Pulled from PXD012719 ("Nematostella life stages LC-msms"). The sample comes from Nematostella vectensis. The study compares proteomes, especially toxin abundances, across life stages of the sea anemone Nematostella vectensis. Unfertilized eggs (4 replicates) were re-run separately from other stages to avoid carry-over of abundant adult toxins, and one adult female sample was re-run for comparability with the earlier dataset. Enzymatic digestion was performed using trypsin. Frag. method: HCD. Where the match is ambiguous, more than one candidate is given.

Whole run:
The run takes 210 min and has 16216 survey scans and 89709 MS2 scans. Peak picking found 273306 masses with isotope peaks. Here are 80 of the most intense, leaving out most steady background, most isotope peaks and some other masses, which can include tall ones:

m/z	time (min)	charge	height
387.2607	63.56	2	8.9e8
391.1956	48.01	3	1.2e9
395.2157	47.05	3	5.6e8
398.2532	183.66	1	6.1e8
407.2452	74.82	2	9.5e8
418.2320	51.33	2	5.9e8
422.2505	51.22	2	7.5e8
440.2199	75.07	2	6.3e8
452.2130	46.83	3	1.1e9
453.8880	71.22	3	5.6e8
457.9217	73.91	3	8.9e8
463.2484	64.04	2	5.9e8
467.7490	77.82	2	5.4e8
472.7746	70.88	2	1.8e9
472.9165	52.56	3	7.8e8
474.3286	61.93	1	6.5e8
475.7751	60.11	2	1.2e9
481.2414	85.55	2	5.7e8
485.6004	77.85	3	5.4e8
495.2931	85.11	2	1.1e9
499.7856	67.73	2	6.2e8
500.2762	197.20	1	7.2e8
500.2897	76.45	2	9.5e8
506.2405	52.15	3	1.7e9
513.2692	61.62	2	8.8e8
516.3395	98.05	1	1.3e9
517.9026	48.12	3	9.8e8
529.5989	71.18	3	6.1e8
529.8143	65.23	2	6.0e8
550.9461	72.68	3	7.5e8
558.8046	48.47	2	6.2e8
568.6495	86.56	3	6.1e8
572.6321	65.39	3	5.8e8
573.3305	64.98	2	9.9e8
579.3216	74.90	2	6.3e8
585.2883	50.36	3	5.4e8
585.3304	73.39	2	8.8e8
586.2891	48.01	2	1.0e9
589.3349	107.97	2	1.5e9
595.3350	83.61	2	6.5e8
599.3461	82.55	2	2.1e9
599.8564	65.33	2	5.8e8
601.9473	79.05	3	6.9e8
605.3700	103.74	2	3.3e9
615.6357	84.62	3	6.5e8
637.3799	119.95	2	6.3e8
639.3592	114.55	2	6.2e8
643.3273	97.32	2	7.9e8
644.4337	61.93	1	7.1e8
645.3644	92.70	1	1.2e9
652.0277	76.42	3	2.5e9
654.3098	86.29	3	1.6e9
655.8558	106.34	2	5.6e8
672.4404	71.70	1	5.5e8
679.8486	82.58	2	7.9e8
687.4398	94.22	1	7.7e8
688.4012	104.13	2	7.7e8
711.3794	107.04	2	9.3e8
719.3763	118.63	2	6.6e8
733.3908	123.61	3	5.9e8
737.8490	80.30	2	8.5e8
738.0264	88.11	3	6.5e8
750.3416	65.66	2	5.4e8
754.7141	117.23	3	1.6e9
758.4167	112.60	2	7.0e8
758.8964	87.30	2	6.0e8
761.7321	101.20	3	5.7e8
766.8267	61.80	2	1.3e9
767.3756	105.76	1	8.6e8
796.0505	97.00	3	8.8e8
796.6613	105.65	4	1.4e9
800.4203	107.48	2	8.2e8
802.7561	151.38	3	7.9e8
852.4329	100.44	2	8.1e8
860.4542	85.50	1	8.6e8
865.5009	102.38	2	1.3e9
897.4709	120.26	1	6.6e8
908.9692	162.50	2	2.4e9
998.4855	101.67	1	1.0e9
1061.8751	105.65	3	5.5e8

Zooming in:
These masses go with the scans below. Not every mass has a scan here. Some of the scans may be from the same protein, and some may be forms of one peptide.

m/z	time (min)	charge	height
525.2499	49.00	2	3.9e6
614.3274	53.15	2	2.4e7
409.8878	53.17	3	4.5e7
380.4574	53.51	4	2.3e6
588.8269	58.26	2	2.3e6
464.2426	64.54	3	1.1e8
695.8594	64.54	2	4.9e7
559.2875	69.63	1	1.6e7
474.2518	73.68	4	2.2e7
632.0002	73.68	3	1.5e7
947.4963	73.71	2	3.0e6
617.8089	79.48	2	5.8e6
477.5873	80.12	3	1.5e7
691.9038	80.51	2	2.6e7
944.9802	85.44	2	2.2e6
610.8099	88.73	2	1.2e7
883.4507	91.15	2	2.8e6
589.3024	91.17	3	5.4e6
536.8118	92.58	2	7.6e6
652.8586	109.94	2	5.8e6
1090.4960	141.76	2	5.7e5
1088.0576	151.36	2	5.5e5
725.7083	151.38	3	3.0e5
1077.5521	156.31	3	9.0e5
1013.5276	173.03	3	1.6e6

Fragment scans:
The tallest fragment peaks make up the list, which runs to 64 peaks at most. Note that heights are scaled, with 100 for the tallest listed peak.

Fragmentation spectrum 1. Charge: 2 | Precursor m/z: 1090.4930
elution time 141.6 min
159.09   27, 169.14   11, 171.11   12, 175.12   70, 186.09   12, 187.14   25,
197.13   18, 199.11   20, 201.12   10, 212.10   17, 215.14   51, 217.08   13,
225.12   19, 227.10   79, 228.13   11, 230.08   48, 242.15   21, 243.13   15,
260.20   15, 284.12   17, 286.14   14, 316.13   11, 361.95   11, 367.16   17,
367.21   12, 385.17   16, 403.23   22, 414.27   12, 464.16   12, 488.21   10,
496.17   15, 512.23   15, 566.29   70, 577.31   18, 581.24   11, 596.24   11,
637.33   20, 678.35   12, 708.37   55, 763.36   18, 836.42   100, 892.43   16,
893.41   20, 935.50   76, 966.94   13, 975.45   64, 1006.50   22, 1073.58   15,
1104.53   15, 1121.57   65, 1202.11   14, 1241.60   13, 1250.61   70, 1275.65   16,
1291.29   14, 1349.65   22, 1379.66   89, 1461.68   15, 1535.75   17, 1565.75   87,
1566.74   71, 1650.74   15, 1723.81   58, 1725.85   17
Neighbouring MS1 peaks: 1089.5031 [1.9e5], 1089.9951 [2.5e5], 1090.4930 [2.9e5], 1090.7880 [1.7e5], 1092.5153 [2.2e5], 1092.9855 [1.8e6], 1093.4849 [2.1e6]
What each peak is: y1 at 175.12; y3 at 403.23; y4 at 566.29; y5 at 637.33; y6 at 708.37; y7 at 836.42; y8 at 935.50; y9 at 1121.57; y10 at 1250.61; y11 at 1379.66; y12 at 1565.75; y14 at 1723.81; y16++ at 975.45; b2 at 230.08; y16-NH3++ at 966.94; b5-NH3 at 496.17; b6-H2O at 596.24; internal PE-CO at 199.11; internal NP at 212.10; internal PE at 227.10; internal VQ at 228.13; internal PEG at 284.12; internal WE at 316.13; internal PEGT at 385.17; imm. W at 159.09
Best match: DNPEGTWEEWVQAAYLDR with an M+1 precursor 99%
From: FAD-binding PCMH-type domain-containing protein (NEMVEDRAFT_v1g192610, A7SR70)

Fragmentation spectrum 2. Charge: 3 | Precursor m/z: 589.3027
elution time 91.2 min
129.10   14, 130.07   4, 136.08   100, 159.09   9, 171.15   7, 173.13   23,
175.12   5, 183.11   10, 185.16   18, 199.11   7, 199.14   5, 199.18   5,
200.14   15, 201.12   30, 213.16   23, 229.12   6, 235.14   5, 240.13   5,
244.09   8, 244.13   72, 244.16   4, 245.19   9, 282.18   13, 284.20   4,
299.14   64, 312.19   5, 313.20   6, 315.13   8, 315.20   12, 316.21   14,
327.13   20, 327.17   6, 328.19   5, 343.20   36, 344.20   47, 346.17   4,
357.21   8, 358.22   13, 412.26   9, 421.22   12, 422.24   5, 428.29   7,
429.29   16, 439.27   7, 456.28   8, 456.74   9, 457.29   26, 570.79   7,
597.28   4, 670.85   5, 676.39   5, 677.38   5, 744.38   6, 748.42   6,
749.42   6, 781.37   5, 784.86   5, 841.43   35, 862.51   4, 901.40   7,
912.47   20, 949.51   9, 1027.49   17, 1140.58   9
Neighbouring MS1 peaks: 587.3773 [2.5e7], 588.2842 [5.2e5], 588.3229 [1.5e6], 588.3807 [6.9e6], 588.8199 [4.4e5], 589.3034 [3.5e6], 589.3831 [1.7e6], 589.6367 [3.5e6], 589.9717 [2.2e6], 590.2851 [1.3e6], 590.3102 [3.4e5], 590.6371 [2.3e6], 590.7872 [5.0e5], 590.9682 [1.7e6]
What each peak is: y6 at 744.38; y7 at 841.43; y7++ at 421.22; y8 at 912.47; y8++ at 456.74; y9 at 1027.49; y10 at 1140.58; y10++ at 570.79; y12++ at 670.85; b2 at 327.13; a2 at 299.14; internal VID at 328.19; imm. Y at 136.08
Best match: YYVTVIDAPGHRDFI 99%
From: Elongation factor 1-alpha (NEMVEDRAFT_v1g247215, A7SSW8)

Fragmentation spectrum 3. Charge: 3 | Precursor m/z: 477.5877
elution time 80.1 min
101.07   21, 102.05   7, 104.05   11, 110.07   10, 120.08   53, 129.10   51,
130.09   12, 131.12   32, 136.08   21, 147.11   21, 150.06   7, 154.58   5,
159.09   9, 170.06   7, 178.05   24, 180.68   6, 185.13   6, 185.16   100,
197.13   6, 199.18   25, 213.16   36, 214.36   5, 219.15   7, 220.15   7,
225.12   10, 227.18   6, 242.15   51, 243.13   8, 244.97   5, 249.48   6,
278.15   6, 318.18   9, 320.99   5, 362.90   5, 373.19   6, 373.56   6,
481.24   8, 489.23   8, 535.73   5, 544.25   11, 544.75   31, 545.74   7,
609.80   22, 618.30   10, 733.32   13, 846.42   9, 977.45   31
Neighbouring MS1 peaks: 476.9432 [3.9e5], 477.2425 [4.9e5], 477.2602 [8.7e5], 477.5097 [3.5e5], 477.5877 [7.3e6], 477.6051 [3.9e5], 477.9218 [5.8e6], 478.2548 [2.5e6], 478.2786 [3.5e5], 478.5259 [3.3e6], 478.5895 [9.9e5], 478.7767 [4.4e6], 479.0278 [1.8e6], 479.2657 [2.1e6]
What each peak is: y1 at 147.11; y3 at 318.18; y4 at 481.24; y5 at 618.30; y6 at 733.32; y7 at 846.42; y8 at 977.45; y8++ at 489.23; y10++ at 609.80; b2 at 213.16; y1-H2O at 129.10; y1-NH3 at 130.09; y9-H2O++ at 544.25; y9-NH3++ at 544.75; a2 at 185.16; internal LL-CO at 199.18; internal LL at 227.18; internal LQ at 242.15; internal LQM at 373.19; imm. Q at 101.07; imm. M at 104.05; imm. H at 110.07; imm. Y at 136.08
Best match: VLLQMLDHYGNK 99%
From: FAD-binding PCMH-type domain-containing protein (NEMVEDRAFT_v1g192610, A7SR70)

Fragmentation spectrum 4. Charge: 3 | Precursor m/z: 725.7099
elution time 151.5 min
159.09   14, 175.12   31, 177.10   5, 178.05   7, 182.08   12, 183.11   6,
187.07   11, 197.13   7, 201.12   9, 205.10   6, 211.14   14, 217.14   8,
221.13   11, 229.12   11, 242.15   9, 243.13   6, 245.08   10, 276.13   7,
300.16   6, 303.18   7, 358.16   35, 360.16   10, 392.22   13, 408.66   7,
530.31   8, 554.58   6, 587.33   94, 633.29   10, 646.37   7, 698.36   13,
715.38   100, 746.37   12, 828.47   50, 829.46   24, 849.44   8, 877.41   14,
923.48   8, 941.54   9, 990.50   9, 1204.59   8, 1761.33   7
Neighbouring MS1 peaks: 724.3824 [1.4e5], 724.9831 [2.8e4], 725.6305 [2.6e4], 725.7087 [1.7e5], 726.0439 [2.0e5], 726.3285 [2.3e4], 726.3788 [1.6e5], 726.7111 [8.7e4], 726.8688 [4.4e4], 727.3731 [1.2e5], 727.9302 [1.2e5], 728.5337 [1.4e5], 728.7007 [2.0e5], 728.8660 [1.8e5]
What each peak is: y1 at 175.12; y2 at 303.18; y4 at 530.31; y5 at 587.33; y6 at 715.38; y7 at 828.47; y8 at 941.54; b2 at 276.13; b5 at 633.29; b6 at 746.37; b7 at 877.41; b8 at 990.50; y6-NH3 at 698.36; internal LD-CO at 201.12; internal LD at 229.12; internal IQ at 242.15; internal EL at 243.13; internal DE at 245.08; internal DEL at 358.16; internal MLD at 360.16
Best match: FQDELLMLDELIQGNIQR 99%
From: Histone deacetylase complex subunit SAP130 C-terminal domain-containing protein (NEMVEDRAFT_v1g223286, A7T788)

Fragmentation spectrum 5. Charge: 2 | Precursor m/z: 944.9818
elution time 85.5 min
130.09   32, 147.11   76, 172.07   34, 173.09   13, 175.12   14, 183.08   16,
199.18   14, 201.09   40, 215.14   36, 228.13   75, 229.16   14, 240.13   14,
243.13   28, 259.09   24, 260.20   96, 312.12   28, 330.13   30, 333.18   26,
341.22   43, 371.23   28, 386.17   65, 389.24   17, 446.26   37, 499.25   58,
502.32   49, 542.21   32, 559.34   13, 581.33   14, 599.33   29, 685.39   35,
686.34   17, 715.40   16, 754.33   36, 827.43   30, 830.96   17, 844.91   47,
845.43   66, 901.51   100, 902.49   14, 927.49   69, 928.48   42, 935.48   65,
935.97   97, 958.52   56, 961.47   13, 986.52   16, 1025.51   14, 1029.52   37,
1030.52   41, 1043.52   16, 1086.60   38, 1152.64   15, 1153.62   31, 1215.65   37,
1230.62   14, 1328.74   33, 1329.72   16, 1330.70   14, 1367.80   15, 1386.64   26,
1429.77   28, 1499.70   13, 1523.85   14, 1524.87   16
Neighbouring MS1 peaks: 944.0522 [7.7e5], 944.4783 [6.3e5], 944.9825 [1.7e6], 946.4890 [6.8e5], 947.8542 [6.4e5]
What each peak is: nothing assigned
Best match: unassigned

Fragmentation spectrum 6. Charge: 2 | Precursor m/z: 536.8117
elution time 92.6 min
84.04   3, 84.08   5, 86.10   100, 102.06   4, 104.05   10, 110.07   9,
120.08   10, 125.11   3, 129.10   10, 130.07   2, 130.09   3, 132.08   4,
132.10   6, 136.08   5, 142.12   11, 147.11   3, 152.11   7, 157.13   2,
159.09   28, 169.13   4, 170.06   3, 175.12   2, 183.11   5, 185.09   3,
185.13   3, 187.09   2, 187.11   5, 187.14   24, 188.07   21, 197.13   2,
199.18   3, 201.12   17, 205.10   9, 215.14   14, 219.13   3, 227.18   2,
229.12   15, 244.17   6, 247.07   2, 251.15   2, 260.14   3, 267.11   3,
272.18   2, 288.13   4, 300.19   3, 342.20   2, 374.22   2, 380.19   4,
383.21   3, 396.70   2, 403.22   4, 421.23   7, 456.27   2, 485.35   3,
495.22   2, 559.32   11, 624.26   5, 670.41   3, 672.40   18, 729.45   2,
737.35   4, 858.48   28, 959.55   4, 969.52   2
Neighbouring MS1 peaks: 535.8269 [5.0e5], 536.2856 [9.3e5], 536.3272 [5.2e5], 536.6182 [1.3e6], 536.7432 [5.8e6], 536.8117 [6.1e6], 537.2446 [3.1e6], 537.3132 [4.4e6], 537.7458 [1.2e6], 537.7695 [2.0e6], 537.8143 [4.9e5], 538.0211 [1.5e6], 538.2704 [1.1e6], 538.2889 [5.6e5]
What each peak is: y1 at 132.10; y2 at 219.13; y4 at 403.22; y5 at 559.32; y6 at 672.40; y7 at 858.48; b2 at 215.14; b5 at 670.41; y2-H2O at 201.12; y7-NH3++ at 421.23; b2-H2O at 197.13; b3-H2O at 383.21; a2 at 187.14; internal PS at 185.09; internal TW-CO at 260.14; internal TW at 288.13; internal WLR at 456.27; imm. L/I at 86.10; imm. W at 159.09
Best match: LTWLRPSSL 99%
From: FAD-binding PCMH-type domain-containing protein (NEMVEDRAFT_v1g192610, A7SR70)

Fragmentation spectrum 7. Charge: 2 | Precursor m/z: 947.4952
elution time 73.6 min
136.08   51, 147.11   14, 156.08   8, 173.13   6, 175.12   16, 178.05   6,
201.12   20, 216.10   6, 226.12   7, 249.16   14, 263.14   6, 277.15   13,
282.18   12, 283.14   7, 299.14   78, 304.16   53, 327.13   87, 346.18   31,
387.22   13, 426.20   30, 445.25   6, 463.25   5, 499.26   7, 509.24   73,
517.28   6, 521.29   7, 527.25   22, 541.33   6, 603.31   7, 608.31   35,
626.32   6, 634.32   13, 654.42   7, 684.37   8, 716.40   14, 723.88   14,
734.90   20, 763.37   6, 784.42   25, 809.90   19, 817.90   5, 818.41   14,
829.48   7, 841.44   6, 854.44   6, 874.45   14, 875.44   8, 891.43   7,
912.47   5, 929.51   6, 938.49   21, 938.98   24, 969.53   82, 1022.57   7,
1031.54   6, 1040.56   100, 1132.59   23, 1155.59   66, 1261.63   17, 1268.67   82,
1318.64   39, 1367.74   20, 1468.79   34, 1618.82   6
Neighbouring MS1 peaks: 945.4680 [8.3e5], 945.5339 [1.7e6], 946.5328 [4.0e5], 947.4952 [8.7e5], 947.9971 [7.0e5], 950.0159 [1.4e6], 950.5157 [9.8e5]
Relative to scan 2, this peptide measures about 128.09 Da heavier. Recurring here: that scan's b2. Moved by the same mass, divided by the ion's charge: that scan's y7 to 969.53 (y8 here), y8 to 1040.56 (y9 here), y9 to 1155.59 (y10 here), y10 to 1268.67 (y11 here), y12++ to 734.90 (y13++ here).
What each peak is: y1 at 147.11; y8 at 969.53; y9 at 1040.56; y10 at 1155.59; y11 at 1268.67; y12 at 1367.74; y12++ at 684.37; y13 at 1468.79; y13++ at 734.90; y14++ at 784.42; b2 at 327.13; b3 at 426.20; b4 at 527.25; b5 at 626.32; b7 at 854.44; b14++ at 817.90; b15++ at 874.45; y9-H2O at 1022.57; b4-H2O at 509.24; b5-H2O at 608.31; a2 at 299.14; a4 at 499.26; p-H2O++ at 938.49; p-NH3++ at 938.98; internal VT-CO at 173.13; internal VT at 201.12; internal APG at 226.12; internal YV at 263.14; internal YVTV at 463.25; imm. Y at 136.08
Best match: YYVTVIDAPGHRDFIK 99%
From: Elongation factor 1-alpha (NEMVEDRAFT_v1g247215, A7SSW8)

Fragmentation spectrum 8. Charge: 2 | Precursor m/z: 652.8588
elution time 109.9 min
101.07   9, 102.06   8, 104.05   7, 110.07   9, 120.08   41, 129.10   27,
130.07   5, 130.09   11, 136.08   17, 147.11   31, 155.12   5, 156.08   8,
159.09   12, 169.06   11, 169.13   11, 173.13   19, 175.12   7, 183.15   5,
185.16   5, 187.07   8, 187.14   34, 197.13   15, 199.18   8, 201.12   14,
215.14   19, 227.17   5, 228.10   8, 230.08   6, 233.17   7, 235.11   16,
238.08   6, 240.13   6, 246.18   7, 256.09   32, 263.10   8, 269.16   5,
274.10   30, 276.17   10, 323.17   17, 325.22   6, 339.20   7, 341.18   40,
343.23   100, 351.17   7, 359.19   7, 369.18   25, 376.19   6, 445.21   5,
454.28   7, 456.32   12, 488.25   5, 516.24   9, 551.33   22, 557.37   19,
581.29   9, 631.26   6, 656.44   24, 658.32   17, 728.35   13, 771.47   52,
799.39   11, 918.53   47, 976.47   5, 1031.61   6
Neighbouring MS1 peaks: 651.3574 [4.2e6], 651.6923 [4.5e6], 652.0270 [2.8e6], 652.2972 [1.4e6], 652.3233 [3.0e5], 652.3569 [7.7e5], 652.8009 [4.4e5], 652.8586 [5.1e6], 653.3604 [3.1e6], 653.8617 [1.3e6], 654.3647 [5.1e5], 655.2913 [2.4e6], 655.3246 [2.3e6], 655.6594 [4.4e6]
What each peak is: y1 at 147.11; y2 at 246.18; y3 at 343.23; y4 at 456.32; y5 at 557.37; y6 at 656.44; y7 at 771.47; y8 at 918.53; y9 at 1031.61; b2 at 187.07; b3 at 274.10; y1-H2O at 129.10; y1-NH3 at 130.09; y3-H2O at 325.22; b2-H2O at 169.06; b3-H2O at 256.09; b4-H2O at 369.18; b5-H2O at 516.24; b6-H2O at 631.26; a1 at 102.06; internal PV-CO at 169.13; internal SL-CO at 173.13; internal TL-CO at 187.14; internal PV at 197.13; internal SL at 201.12; internal TL at 215.14; internal FD-CO at 235.11; internal FD at 263.10; internal LFD at 376.19; imm. F at 120.08
Best match: EGSLFDVTLPVK 99%
From: FAD-binding PCMH-type domain-containing protein (NEMVEDRAFT_v1g192610, A7SR70)

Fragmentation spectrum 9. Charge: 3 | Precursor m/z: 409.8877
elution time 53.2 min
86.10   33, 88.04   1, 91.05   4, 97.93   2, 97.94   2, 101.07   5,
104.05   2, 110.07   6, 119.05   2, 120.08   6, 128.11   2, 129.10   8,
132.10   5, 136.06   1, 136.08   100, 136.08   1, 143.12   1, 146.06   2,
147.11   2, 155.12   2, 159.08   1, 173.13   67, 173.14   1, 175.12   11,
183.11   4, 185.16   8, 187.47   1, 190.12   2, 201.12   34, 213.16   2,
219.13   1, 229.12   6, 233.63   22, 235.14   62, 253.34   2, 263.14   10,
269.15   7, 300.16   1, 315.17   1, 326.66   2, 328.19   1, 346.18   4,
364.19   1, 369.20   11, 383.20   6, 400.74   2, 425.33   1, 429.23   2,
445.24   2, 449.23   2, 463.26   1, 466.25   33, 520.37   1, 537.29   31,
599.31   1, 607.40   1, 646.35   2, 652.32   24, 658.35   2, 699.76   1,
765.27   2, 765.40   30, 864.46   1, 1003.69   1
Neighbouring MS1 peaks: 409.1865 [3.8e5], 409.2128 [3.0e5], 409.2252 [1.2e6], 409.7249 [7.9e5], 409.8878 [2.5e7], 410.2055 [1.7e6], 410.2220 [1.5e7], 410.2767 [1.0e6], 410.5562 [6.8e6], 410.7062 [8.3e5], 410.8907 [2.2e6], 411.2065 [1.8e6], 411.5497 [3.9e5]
What each peak is: y1 at 175.12; y3 at 369.20; y4 at 466.25; y4++ at 233.63; y5 at 537.29; y5++ at 269.15; y6 at 652.32; y6++ at 326.66; y7 at 765.40; y7++ at 383.20; y8 at 864.46; b2 at 263.14; b3 at 364.19; b4 at 463.26; y4-NH3 at 449.23; b3-H2O at 346.18; b4-H2O at 445.24; a2 at 235.14; internal VT-CO at 173.13; internal VT-H2O at 183.11; internal VI-CO at 185.16; internal VT at 201.12; internal VI at 213.16; internal ID at 229.12; internal IDA at 300.16; internal VID at 328.19; internal TVID at 429.23; imm. L/I at 86.10; imm. D at 88.04; imm. H at 110.07; imm. Y at 136.08
Best match: YVTVIDAPGHR 99%
From: Elongation factor 1-alpha (NEMVEDRAFT_v1g247215, A7SSW8)

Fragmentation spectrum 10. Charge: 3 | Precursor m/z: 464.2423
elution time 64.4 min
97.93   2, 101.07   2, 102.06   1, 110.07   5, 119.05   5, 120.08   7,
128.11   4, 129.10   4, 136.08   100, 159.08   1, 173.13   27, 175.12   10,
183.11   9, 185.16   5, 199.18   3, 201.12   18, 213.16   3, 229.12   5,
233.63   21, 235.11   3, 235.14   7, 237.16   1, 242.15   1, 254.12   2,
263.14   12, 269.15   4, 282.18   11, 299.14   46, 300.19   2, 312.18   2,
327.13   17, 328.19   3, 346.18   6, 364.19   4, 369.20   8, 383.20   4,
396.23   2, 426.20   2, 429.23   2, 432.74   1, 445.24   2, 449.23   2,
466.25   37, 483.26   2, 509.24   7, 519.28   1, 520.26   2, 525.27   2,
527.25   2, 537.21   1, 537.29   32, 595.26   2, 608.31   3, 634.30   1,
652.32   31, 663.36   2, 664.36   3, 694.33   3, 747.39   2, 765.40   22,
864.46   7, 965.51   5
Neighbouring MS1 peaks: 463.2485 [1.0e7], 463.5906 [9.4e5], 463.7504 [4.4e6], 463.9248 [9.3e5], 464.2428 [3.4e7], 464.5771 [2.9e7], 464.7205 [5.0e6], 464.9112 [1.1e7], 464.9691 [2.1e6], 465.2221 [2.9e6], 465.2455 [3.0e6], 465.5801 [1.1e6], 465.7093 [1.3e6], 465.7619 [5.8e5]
Against scan 9, this peptide measures about 163.06 Da heavier. The peaks in common include that scan's y4, y4++, y5, y5++, y6, y7, y7++ and y8. Shifted by that mass: that scan's b2 to 426.20 (b3 here), b3 to 527.25 (b4 here).
What each peak is: y1 at 175.12; y2 at 312.18; y3 at 369.20; y4 at 466.25; y4++ at 233.63; y5 at 537.29; y5++ at 269.15; y6 at 652.32; y7 at 765.40; y7++ at 383.20; y8 at 864.46; y8++ at 432.74; y9 at 965.51; y9++ at 483.26; b2 at 327.13; b3 at 426.20; b4 at 527.25; y4-NH3 at 449.23; y5-NH3 at 520.26; y6-H2O at 634.30; y7-H2O at 747.39; b4-H2O at 509.24; b5-H2O at 608.31; a2 at 299.14; internal VT-CO at 173.13; internal VT-H2O at 183.11; internal VI-CO at 185.16; internal VT at 201.12; internal VI at 213.16; internal ID at 229.12; internal YV-CO at 235.14; internal YV at 263.14; internal VTV-H2O at 282.18; internal VTV at 300.19; internal VID at 328.19; internal YVT-H2O at 346.18; internal YVT at 364.19; internal TVID at 429.23; imm. H at 110.07; imm. Y at 136.08
Best match: YYVTVIDAPGHR 99%
From: Elongation factor 1-alpha (NEMVEDRAFT_v1g247215, A7SSW8)

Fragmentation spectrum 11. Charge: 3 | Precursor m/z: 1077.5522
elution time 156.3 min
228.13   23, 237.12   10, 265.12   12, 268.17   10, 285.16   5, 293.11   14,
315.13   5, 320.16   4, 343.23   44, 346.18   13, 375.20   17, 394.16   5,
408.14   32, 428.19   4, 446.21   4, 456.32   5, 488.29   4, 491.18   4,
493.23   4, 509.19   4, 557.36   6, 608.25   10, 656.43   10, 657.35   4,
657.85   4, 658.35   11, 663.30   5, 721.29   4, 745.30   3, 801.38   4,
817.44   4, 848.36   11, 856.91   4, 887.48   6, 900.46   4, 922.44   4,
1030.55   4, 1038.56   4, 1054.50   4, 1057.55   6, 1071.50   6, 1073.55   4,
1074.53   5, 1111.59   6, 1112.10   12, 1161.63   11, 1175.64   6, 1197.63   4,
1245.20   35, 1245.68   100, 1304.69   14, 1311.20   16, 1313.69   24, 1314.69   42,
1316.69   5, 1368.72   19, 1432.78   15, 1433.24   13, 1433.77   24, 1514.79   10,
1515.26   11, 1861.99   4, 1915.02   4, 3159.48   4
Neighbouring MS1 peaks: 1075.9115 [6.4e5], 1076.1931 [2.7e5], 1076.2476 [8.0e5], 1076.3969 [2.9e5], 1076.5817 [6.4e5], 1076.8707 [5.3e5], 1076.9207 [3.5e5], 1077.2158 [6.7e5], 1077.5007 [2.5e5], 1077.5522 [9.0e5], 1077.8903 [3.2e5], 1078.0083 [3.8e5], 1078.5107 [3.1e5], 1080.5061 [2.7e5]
What each peak is: y3 at 343.23; y4 at 456.32; y5 at 557.36; y6 at 656.43; y11 at 1175.64; y12 at 1304.69; y13 at 1432.78; y20++ at 1111.59; y23++ at 1245.20; b4 at 493.23; b5 at 608.25; b3-H2O at 346.18; b6-H2O at 721.29; internal PAV at 268.17; internal TYE at 394.16; internal YED at 408.14; internal TYED at 509.19; y20++ 13C at 1112.10
Best match: VTYEDMPAVFTIEDAIKEGSLFDVTLPVK with an M+3 precursor 90%
From: FAD-binding PCMH-type domain-containing protein (NEMVEDRAFT_v1g192610, A7SR70)

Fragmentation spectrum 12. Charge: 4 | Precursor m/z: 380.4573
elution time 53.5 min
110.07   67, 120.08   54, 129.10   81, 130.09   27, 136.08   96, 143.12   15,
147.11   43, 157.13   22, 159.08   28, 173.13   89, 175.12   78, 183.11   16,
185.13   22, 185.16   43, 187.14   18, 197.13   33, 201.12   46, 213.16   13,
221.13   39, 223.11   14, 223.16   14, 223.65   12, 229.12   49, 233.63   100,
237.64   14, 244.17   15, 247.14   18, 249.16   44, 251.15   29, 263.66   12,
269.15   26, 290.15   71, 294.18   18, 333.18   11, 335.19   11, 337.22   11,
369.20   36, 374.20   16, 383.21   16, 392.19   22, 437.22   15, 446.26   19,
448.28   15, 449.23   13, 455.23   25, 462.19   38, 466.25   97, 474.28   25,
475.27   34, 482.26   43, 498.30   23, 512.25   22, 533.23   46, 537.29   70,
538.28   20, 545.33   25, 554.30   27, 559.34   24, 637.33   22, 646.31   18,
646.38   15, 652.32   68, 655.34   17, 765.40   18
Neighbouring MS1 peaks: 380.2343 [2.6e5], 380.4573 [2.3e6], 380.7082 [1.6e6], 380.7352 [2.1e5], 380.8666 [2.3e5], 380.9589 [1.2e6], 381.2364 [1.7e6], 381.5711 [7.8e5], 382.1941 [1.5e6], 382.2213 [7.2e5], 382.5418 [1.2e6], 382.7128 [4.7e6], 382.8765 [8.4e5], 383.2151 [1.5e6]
Compared with scan 10, the neutral mass is about 128.10 Da heavier. Shared peaks include that scan's y3, y4, y4++, y5, y5++, y6, y7 and y7++. Moved by the same mass: that scan's b2 to 455.23 (b3 here), b3 to 554.30 (b4 here), b4 to 655.34 (b5 here).
What each peak is: y1 at 175.12; y3 at 369.20; y4 at 466.25; y4++ at 233.63; y5 at 537.29; y5++ at 269.15; y6 at 652.32; y7 at 765.40; y7++ at 383.21; b3 at 455.23; b4 at 554.30; b5 at 655.34; y4-NH3 at 449.23; y7-H2O++ at 374.20; b3-H2O at 437.22; b5-H2O at 637.33; imm. H at 110.07; imm. Y at 136.08
Best match: KYYVTVIDAPGHR 99%
From: Elongation factor 1-alpha (NEMVEDRAFT_v1g247215, A7SSW8)

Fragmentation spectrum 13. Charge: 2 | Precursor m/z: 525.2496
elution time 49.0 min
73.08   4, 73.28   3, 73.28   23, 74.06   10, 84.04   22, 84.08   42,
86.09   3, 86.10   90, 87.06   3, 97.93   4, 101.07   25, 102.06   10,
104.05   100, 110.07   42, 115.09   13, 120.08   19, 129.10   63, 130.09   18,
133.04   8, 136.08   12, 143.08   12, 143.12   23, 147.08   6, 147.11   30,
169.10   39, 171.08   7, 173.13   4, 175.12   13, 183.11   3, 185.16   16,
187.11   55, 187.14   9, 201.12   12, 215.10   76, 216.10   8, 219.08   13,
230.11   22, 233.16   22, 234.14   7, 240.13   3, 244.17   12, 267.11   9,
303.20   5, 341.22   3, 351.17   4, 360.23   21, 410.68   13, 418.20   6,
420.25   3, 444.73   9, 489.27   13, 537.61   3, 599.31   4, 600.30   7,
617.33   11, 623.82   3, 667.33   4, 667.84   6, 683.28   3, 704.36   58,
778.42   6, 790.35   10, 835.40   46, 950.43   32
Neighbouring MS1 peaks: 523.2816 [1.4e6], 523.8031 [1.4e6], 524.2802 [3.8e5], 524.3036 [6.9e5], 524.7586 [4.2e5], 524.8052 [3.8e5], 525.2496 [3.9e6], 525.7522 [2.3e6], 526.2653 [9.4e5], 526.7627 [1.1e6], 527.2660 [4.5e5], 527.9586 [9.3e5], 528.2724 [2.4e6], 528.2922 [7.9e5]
What each peak is: y1 at 147.11; y3 at 303.20; y4 at 360.23; y5 at 489.27; y6 at 617.33; y7 at 704.36; y8 at 835.40; y8++ at 418.20; y9 at 950.43; b2 at 215.10; y1-H2O at 129.10; y1-NH3 at 130.09; y6-H2O at 599.31; y6-NH3 at 600.30; a2 at 187.11; internal MS at 219.08; imm. E-H2O at 84.04; imm. K-NH3 at 84.08; imm. Q at 101.07; imm. E at 102.06; imm. M at 104.05
Best match: VDMSQEGGVK 99%
From: Carbonic anhydrase (NEMVEDRAFT_v1g186479, A7S717)

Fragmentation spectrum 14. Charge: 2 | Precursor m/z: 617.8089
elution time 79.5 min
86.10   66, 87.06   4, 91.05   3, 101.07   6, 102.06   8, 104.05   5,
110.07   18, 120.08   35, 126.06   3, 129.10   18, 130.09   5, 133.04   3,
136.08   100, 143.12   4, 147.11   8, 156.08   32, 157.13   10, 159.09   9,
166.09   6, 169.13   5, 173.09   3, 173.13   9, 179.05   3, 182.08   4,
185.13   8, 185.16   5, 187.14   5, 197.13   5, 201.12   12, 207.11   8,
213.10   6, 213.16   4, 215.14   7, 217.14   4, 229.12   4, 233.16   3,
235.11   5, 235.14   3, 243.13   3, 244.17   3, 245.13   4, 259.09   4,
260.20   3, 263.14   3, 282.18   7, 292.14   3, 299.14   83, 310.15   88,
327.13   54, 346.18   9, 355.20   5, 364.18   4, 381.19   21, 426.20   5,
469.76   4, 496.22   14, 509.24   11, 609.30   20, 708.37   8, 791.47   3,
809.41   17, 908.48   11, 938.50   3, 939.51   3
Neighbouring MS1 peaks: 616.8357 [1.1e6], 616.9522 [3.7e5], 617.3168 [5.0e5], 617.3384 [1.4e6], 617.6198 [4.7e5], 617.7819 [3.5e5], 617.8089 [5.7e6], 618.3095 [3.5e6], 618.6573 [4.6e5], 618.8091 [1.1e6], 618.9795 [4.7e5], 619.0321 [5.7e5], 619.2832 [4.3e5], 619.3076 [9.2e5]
Compared with scan 10, the neutral mass is about 156.10 Da lighter. Recurring here: scan 10's b2 and b3. Moved by the same mass: that scan's y2 to 156.08 (y1 here), y3 to 213.10 (y2 here), y4 to 310.15 (y3 here), y5 to 381.19 (y4 here), y6 to 496.22 (y5 here).
What each peak is: y1 at 156.08; y2 at 213.10; y3 at 310.15; y4 at 381.19; y5 at 496.22; y6 at 609.30; y7 at 708.37; y8 at 809.41; y9 at 908.48; b2 at 327.13; b3 at 426.20; y3-H2O at 292.14; b4-H2O at 509.24; a2 at 299.14; internal VT-CO at 173.13; internal VI-CO at 185.16; internal VT at 201.12; internal VI at 213.16; internal ID at 229.12; internal YV-CO at 235.14; internal YV at 263.14; internal YVT at 364.18; imm. L/I at 86.10; imm. H at 110.07; imm. Y at 136.08
Best match: YYVTVIDAPGH 99%
From: Elongation factor 1-alpha (NEMVEDRAFT_v1g247215, A7SSW8)

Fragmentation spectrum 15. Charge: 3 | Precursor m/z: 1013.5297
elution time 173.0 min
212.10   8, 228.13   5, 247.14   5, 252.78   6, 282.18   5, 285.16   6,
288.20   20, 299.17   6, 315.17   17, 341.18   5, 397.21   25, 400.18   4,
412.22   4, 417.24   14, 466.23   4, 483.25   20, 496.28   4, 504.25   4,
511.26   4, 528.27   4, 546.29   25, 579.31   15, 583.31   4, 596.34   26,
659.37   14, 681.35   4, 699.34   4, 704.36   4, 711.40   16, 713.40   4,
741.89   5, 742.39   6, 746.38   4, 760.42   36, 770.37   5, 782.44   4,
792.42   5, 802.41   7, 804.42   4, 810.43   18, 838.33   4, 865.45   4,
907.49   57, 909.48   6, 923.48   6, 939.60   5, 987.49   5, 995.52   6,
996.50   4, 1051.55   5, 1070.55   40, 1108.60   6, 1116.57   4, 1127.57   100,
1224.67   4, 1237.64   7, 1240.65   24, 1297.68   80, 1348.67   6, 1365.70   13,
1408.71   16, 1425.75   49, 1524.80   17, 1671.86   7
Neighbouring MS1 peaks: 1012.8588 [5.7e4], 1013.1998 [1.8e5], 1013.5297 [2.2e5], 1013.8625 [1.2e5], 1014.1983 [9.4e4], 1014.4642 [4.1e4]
What each peak is: y2 at 288.20; y3 at 417.24; y4 at 546.29; y5 at 659.37; y6 at 760.42; y7 at 907.49; y8 at 1070.55; y9 at 1127.57; y10 at 1240.65; y11 at 1297.68; y12 at 1425.75; y13 at 1524.80; y14 at 1671.86; b3 at 315.17; b4 at 412.22; b5 at 483.25; b6 at 596.34; b8 at 810.43; b10 at 995.52; b11 at 1108.60; b12 at 1237.64; b14 at 1365.70; y4-H2O at 528.27; y12-NH3 at 1408.71; y12-H2O++ at 704.36; b5-NH3 at 466.23; b6-NH3 at 579.31; b8-H2O at 792.42; b14-NH3 at 1348.67; a8 at 782.44; internal NP at 212.10; internal LN at 228.13; internal FV at 247.14; internal PAI at 282.18; internal VGQ at 285.16; internal GQI at 299.17; internal PAID at 397.21; internal DVGQ at 400.18; internal PAIDV at 496.28
Best match: SLNPAIDVGQIEGAFVQGLGYFTIEELR with an M+2 precursor 99%
From: FAD-binding PCMH-type domain-containing protein (NEMVEDRAFT_v1g192610, A7SR70)

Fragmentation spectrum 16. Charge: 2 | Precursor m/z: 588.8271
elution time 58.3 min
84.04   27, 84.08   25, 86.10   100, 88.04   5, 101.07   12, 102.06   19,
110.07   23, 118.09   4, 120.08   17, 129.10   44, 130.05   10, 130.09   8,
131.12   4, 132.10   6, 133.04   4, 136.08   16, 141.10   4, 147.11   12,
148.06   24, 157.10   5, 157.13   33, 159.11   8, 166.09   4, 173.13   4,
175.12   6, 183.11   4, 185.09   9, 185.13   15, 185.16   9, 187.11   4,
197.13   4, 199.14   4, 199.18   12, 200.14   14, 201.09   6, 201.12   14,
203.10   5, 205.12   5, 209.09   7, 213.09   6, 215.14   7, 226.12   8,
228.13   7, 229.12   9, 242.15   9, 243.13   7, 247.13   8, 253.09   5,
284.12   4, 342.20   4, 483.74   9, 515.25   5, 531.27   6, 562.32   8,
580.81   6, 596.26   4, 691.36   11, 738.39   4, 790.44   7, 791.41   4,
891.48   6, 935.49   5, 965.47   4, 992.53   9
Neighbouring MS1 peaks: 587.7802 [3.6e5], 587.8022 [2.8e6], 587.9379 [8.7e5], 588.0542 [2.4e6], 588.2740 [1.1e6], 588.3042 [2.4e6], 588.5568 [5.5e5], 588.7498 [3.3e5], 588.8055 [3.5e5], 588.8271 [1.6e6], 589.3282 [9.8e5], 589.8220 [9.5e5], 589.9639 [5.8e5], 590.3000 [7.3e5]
What each peak is: y1 at 147.11; y6 at 562.32; y7 at 691.36; y8 at 790.44; y9 at 891.48; y10 at 992.53; b2 at 185.13; y1-H2O at 129.10; y1-NH3 at 130.09; a2 at 157.13; internal GIG at 228.13; imm. E-H2O at 84.04; imm. K-NH3 at 84.08; imm. L/I at 86.10; imm. E at 102.06
Best match: AITTVEGIGSTK 95%
From: FAD-binding PCMH-type domain-containing protein (NEMVEDRAFT_v1g192610, A7SR70)

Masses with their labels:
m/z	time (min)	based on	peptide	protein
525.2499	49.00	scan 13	VDMSQEGGVK	Carbonic anhydrase (A7S717)
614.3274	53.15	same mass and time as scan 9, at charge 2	YVTVIDAPGHR	Elongation factor 1-alpha (A7SSW8)
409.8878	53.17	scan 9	YVTVIDAPGHR	Elongation factor 1-alpha (A7SSW8)
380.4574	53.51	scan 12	KYYVTVIDAPGHR	Elongation factor 1-alpha (A7SSW8)
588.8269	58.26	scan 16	AITTVEGIGSTK	FAD-binding PCMH-type domain-containing protein (A7SR70)
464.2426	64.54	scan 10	YYVTVIDAPGHR	Elongation factor 1-alpha (A7SSW8)
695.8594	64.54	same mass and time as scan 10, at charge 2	YYVTVIDAPGHR	Elongation factor 1-alpha (A7SSW8)
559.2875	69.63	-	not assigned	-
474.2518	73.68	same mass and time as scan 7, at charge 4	YYVTVIDAPGHRDFIK	Elongation factor 1-alpha (A7SSW8)
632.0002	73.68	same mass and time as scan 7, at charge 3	YYVTVIDAPGHRDFIK	Elongation factor 1-alpha (A7SSW8)
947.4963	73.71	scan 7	YYVTVIDAPGHRDFIK	Elongation factor 1-alpha (A7SSW8)
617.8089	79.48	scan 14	YYVTVIDAPGH	Elongation factor 1-alpha (A7SSW8)
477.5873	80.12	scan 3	VLLQMLDHYGNK	FAD-binding PCMH-type domain-containing protein (A7SR70)
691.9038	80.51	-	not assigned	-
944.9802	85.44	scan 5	not assigned	-
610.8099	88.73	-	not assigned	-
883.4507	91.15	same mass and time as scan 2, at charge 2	YYVTVIDAPGHRDFI	Elongation factor 1-alpha (A7SSW8)
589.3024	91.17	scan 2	YYVTVIDAPGHRDFI	Elongation factor 1-alpha (A7SSW8)
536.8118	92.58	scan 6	LTWLRPSSL	FAD-binding PCMH-type domain-containing protein (A7SR70)
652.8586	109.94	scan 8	EGSLFDVTLPVK	FAD-binding PCMH-type domain-containing protein (A7SR70)
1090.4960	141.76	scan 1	DNPEGTWEEWVQAAYLDR with an M+1 precursor	FAD-binding PCMH-type domain-containing protein (A7SR70)
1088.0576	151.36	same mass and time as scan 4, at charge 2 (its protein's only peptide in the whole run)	FQDELLMLDELIQGNIQR	Histone deacetylase complex subunit SAP130 C-terminal domain-containing protein (A7T788) (rests on one peptide)
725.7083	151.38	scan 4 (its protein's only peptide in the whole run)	FQDELLMLDELIQGNIQR	Histone deacetylase complex subunit SAP130 C-terminal domain-containing protein (A7T788) (rests on one peptide)
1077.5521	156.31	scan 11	VTYEDMPAVFTIEDAIKEGSLFDVTLPVK with an M+3 precursor	FAD-binding PCMH-type domain-containing protein (A7SR70)
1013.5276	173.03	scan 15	SLNPAIDVGQIEGAFVQGLGYFTIEELR with an M+2 precursor	FAD-binding PCMH-type domain-containing protein (A7SR70)

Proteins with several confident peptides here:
- Scans 1, 3, 6, 8, 11, 15 and 16: 7 peptides of FAD-binding PCMH-type domain-containing protein (NEMVEDRAFT_v1g192610, A7SR70). These scans cover residues 31-42, 175-183, 270-281, 588-616, 1007-1024 and 1085-1112 of its 1215 residues.
- Scans 2, 7, 9, 10, 12 and 14: 6 peptides of Elongation factor 1-alpha (NEMVEDRAFT_v1g247215, A7SSW8). These scans cover residues 84-100 of its 472 residues.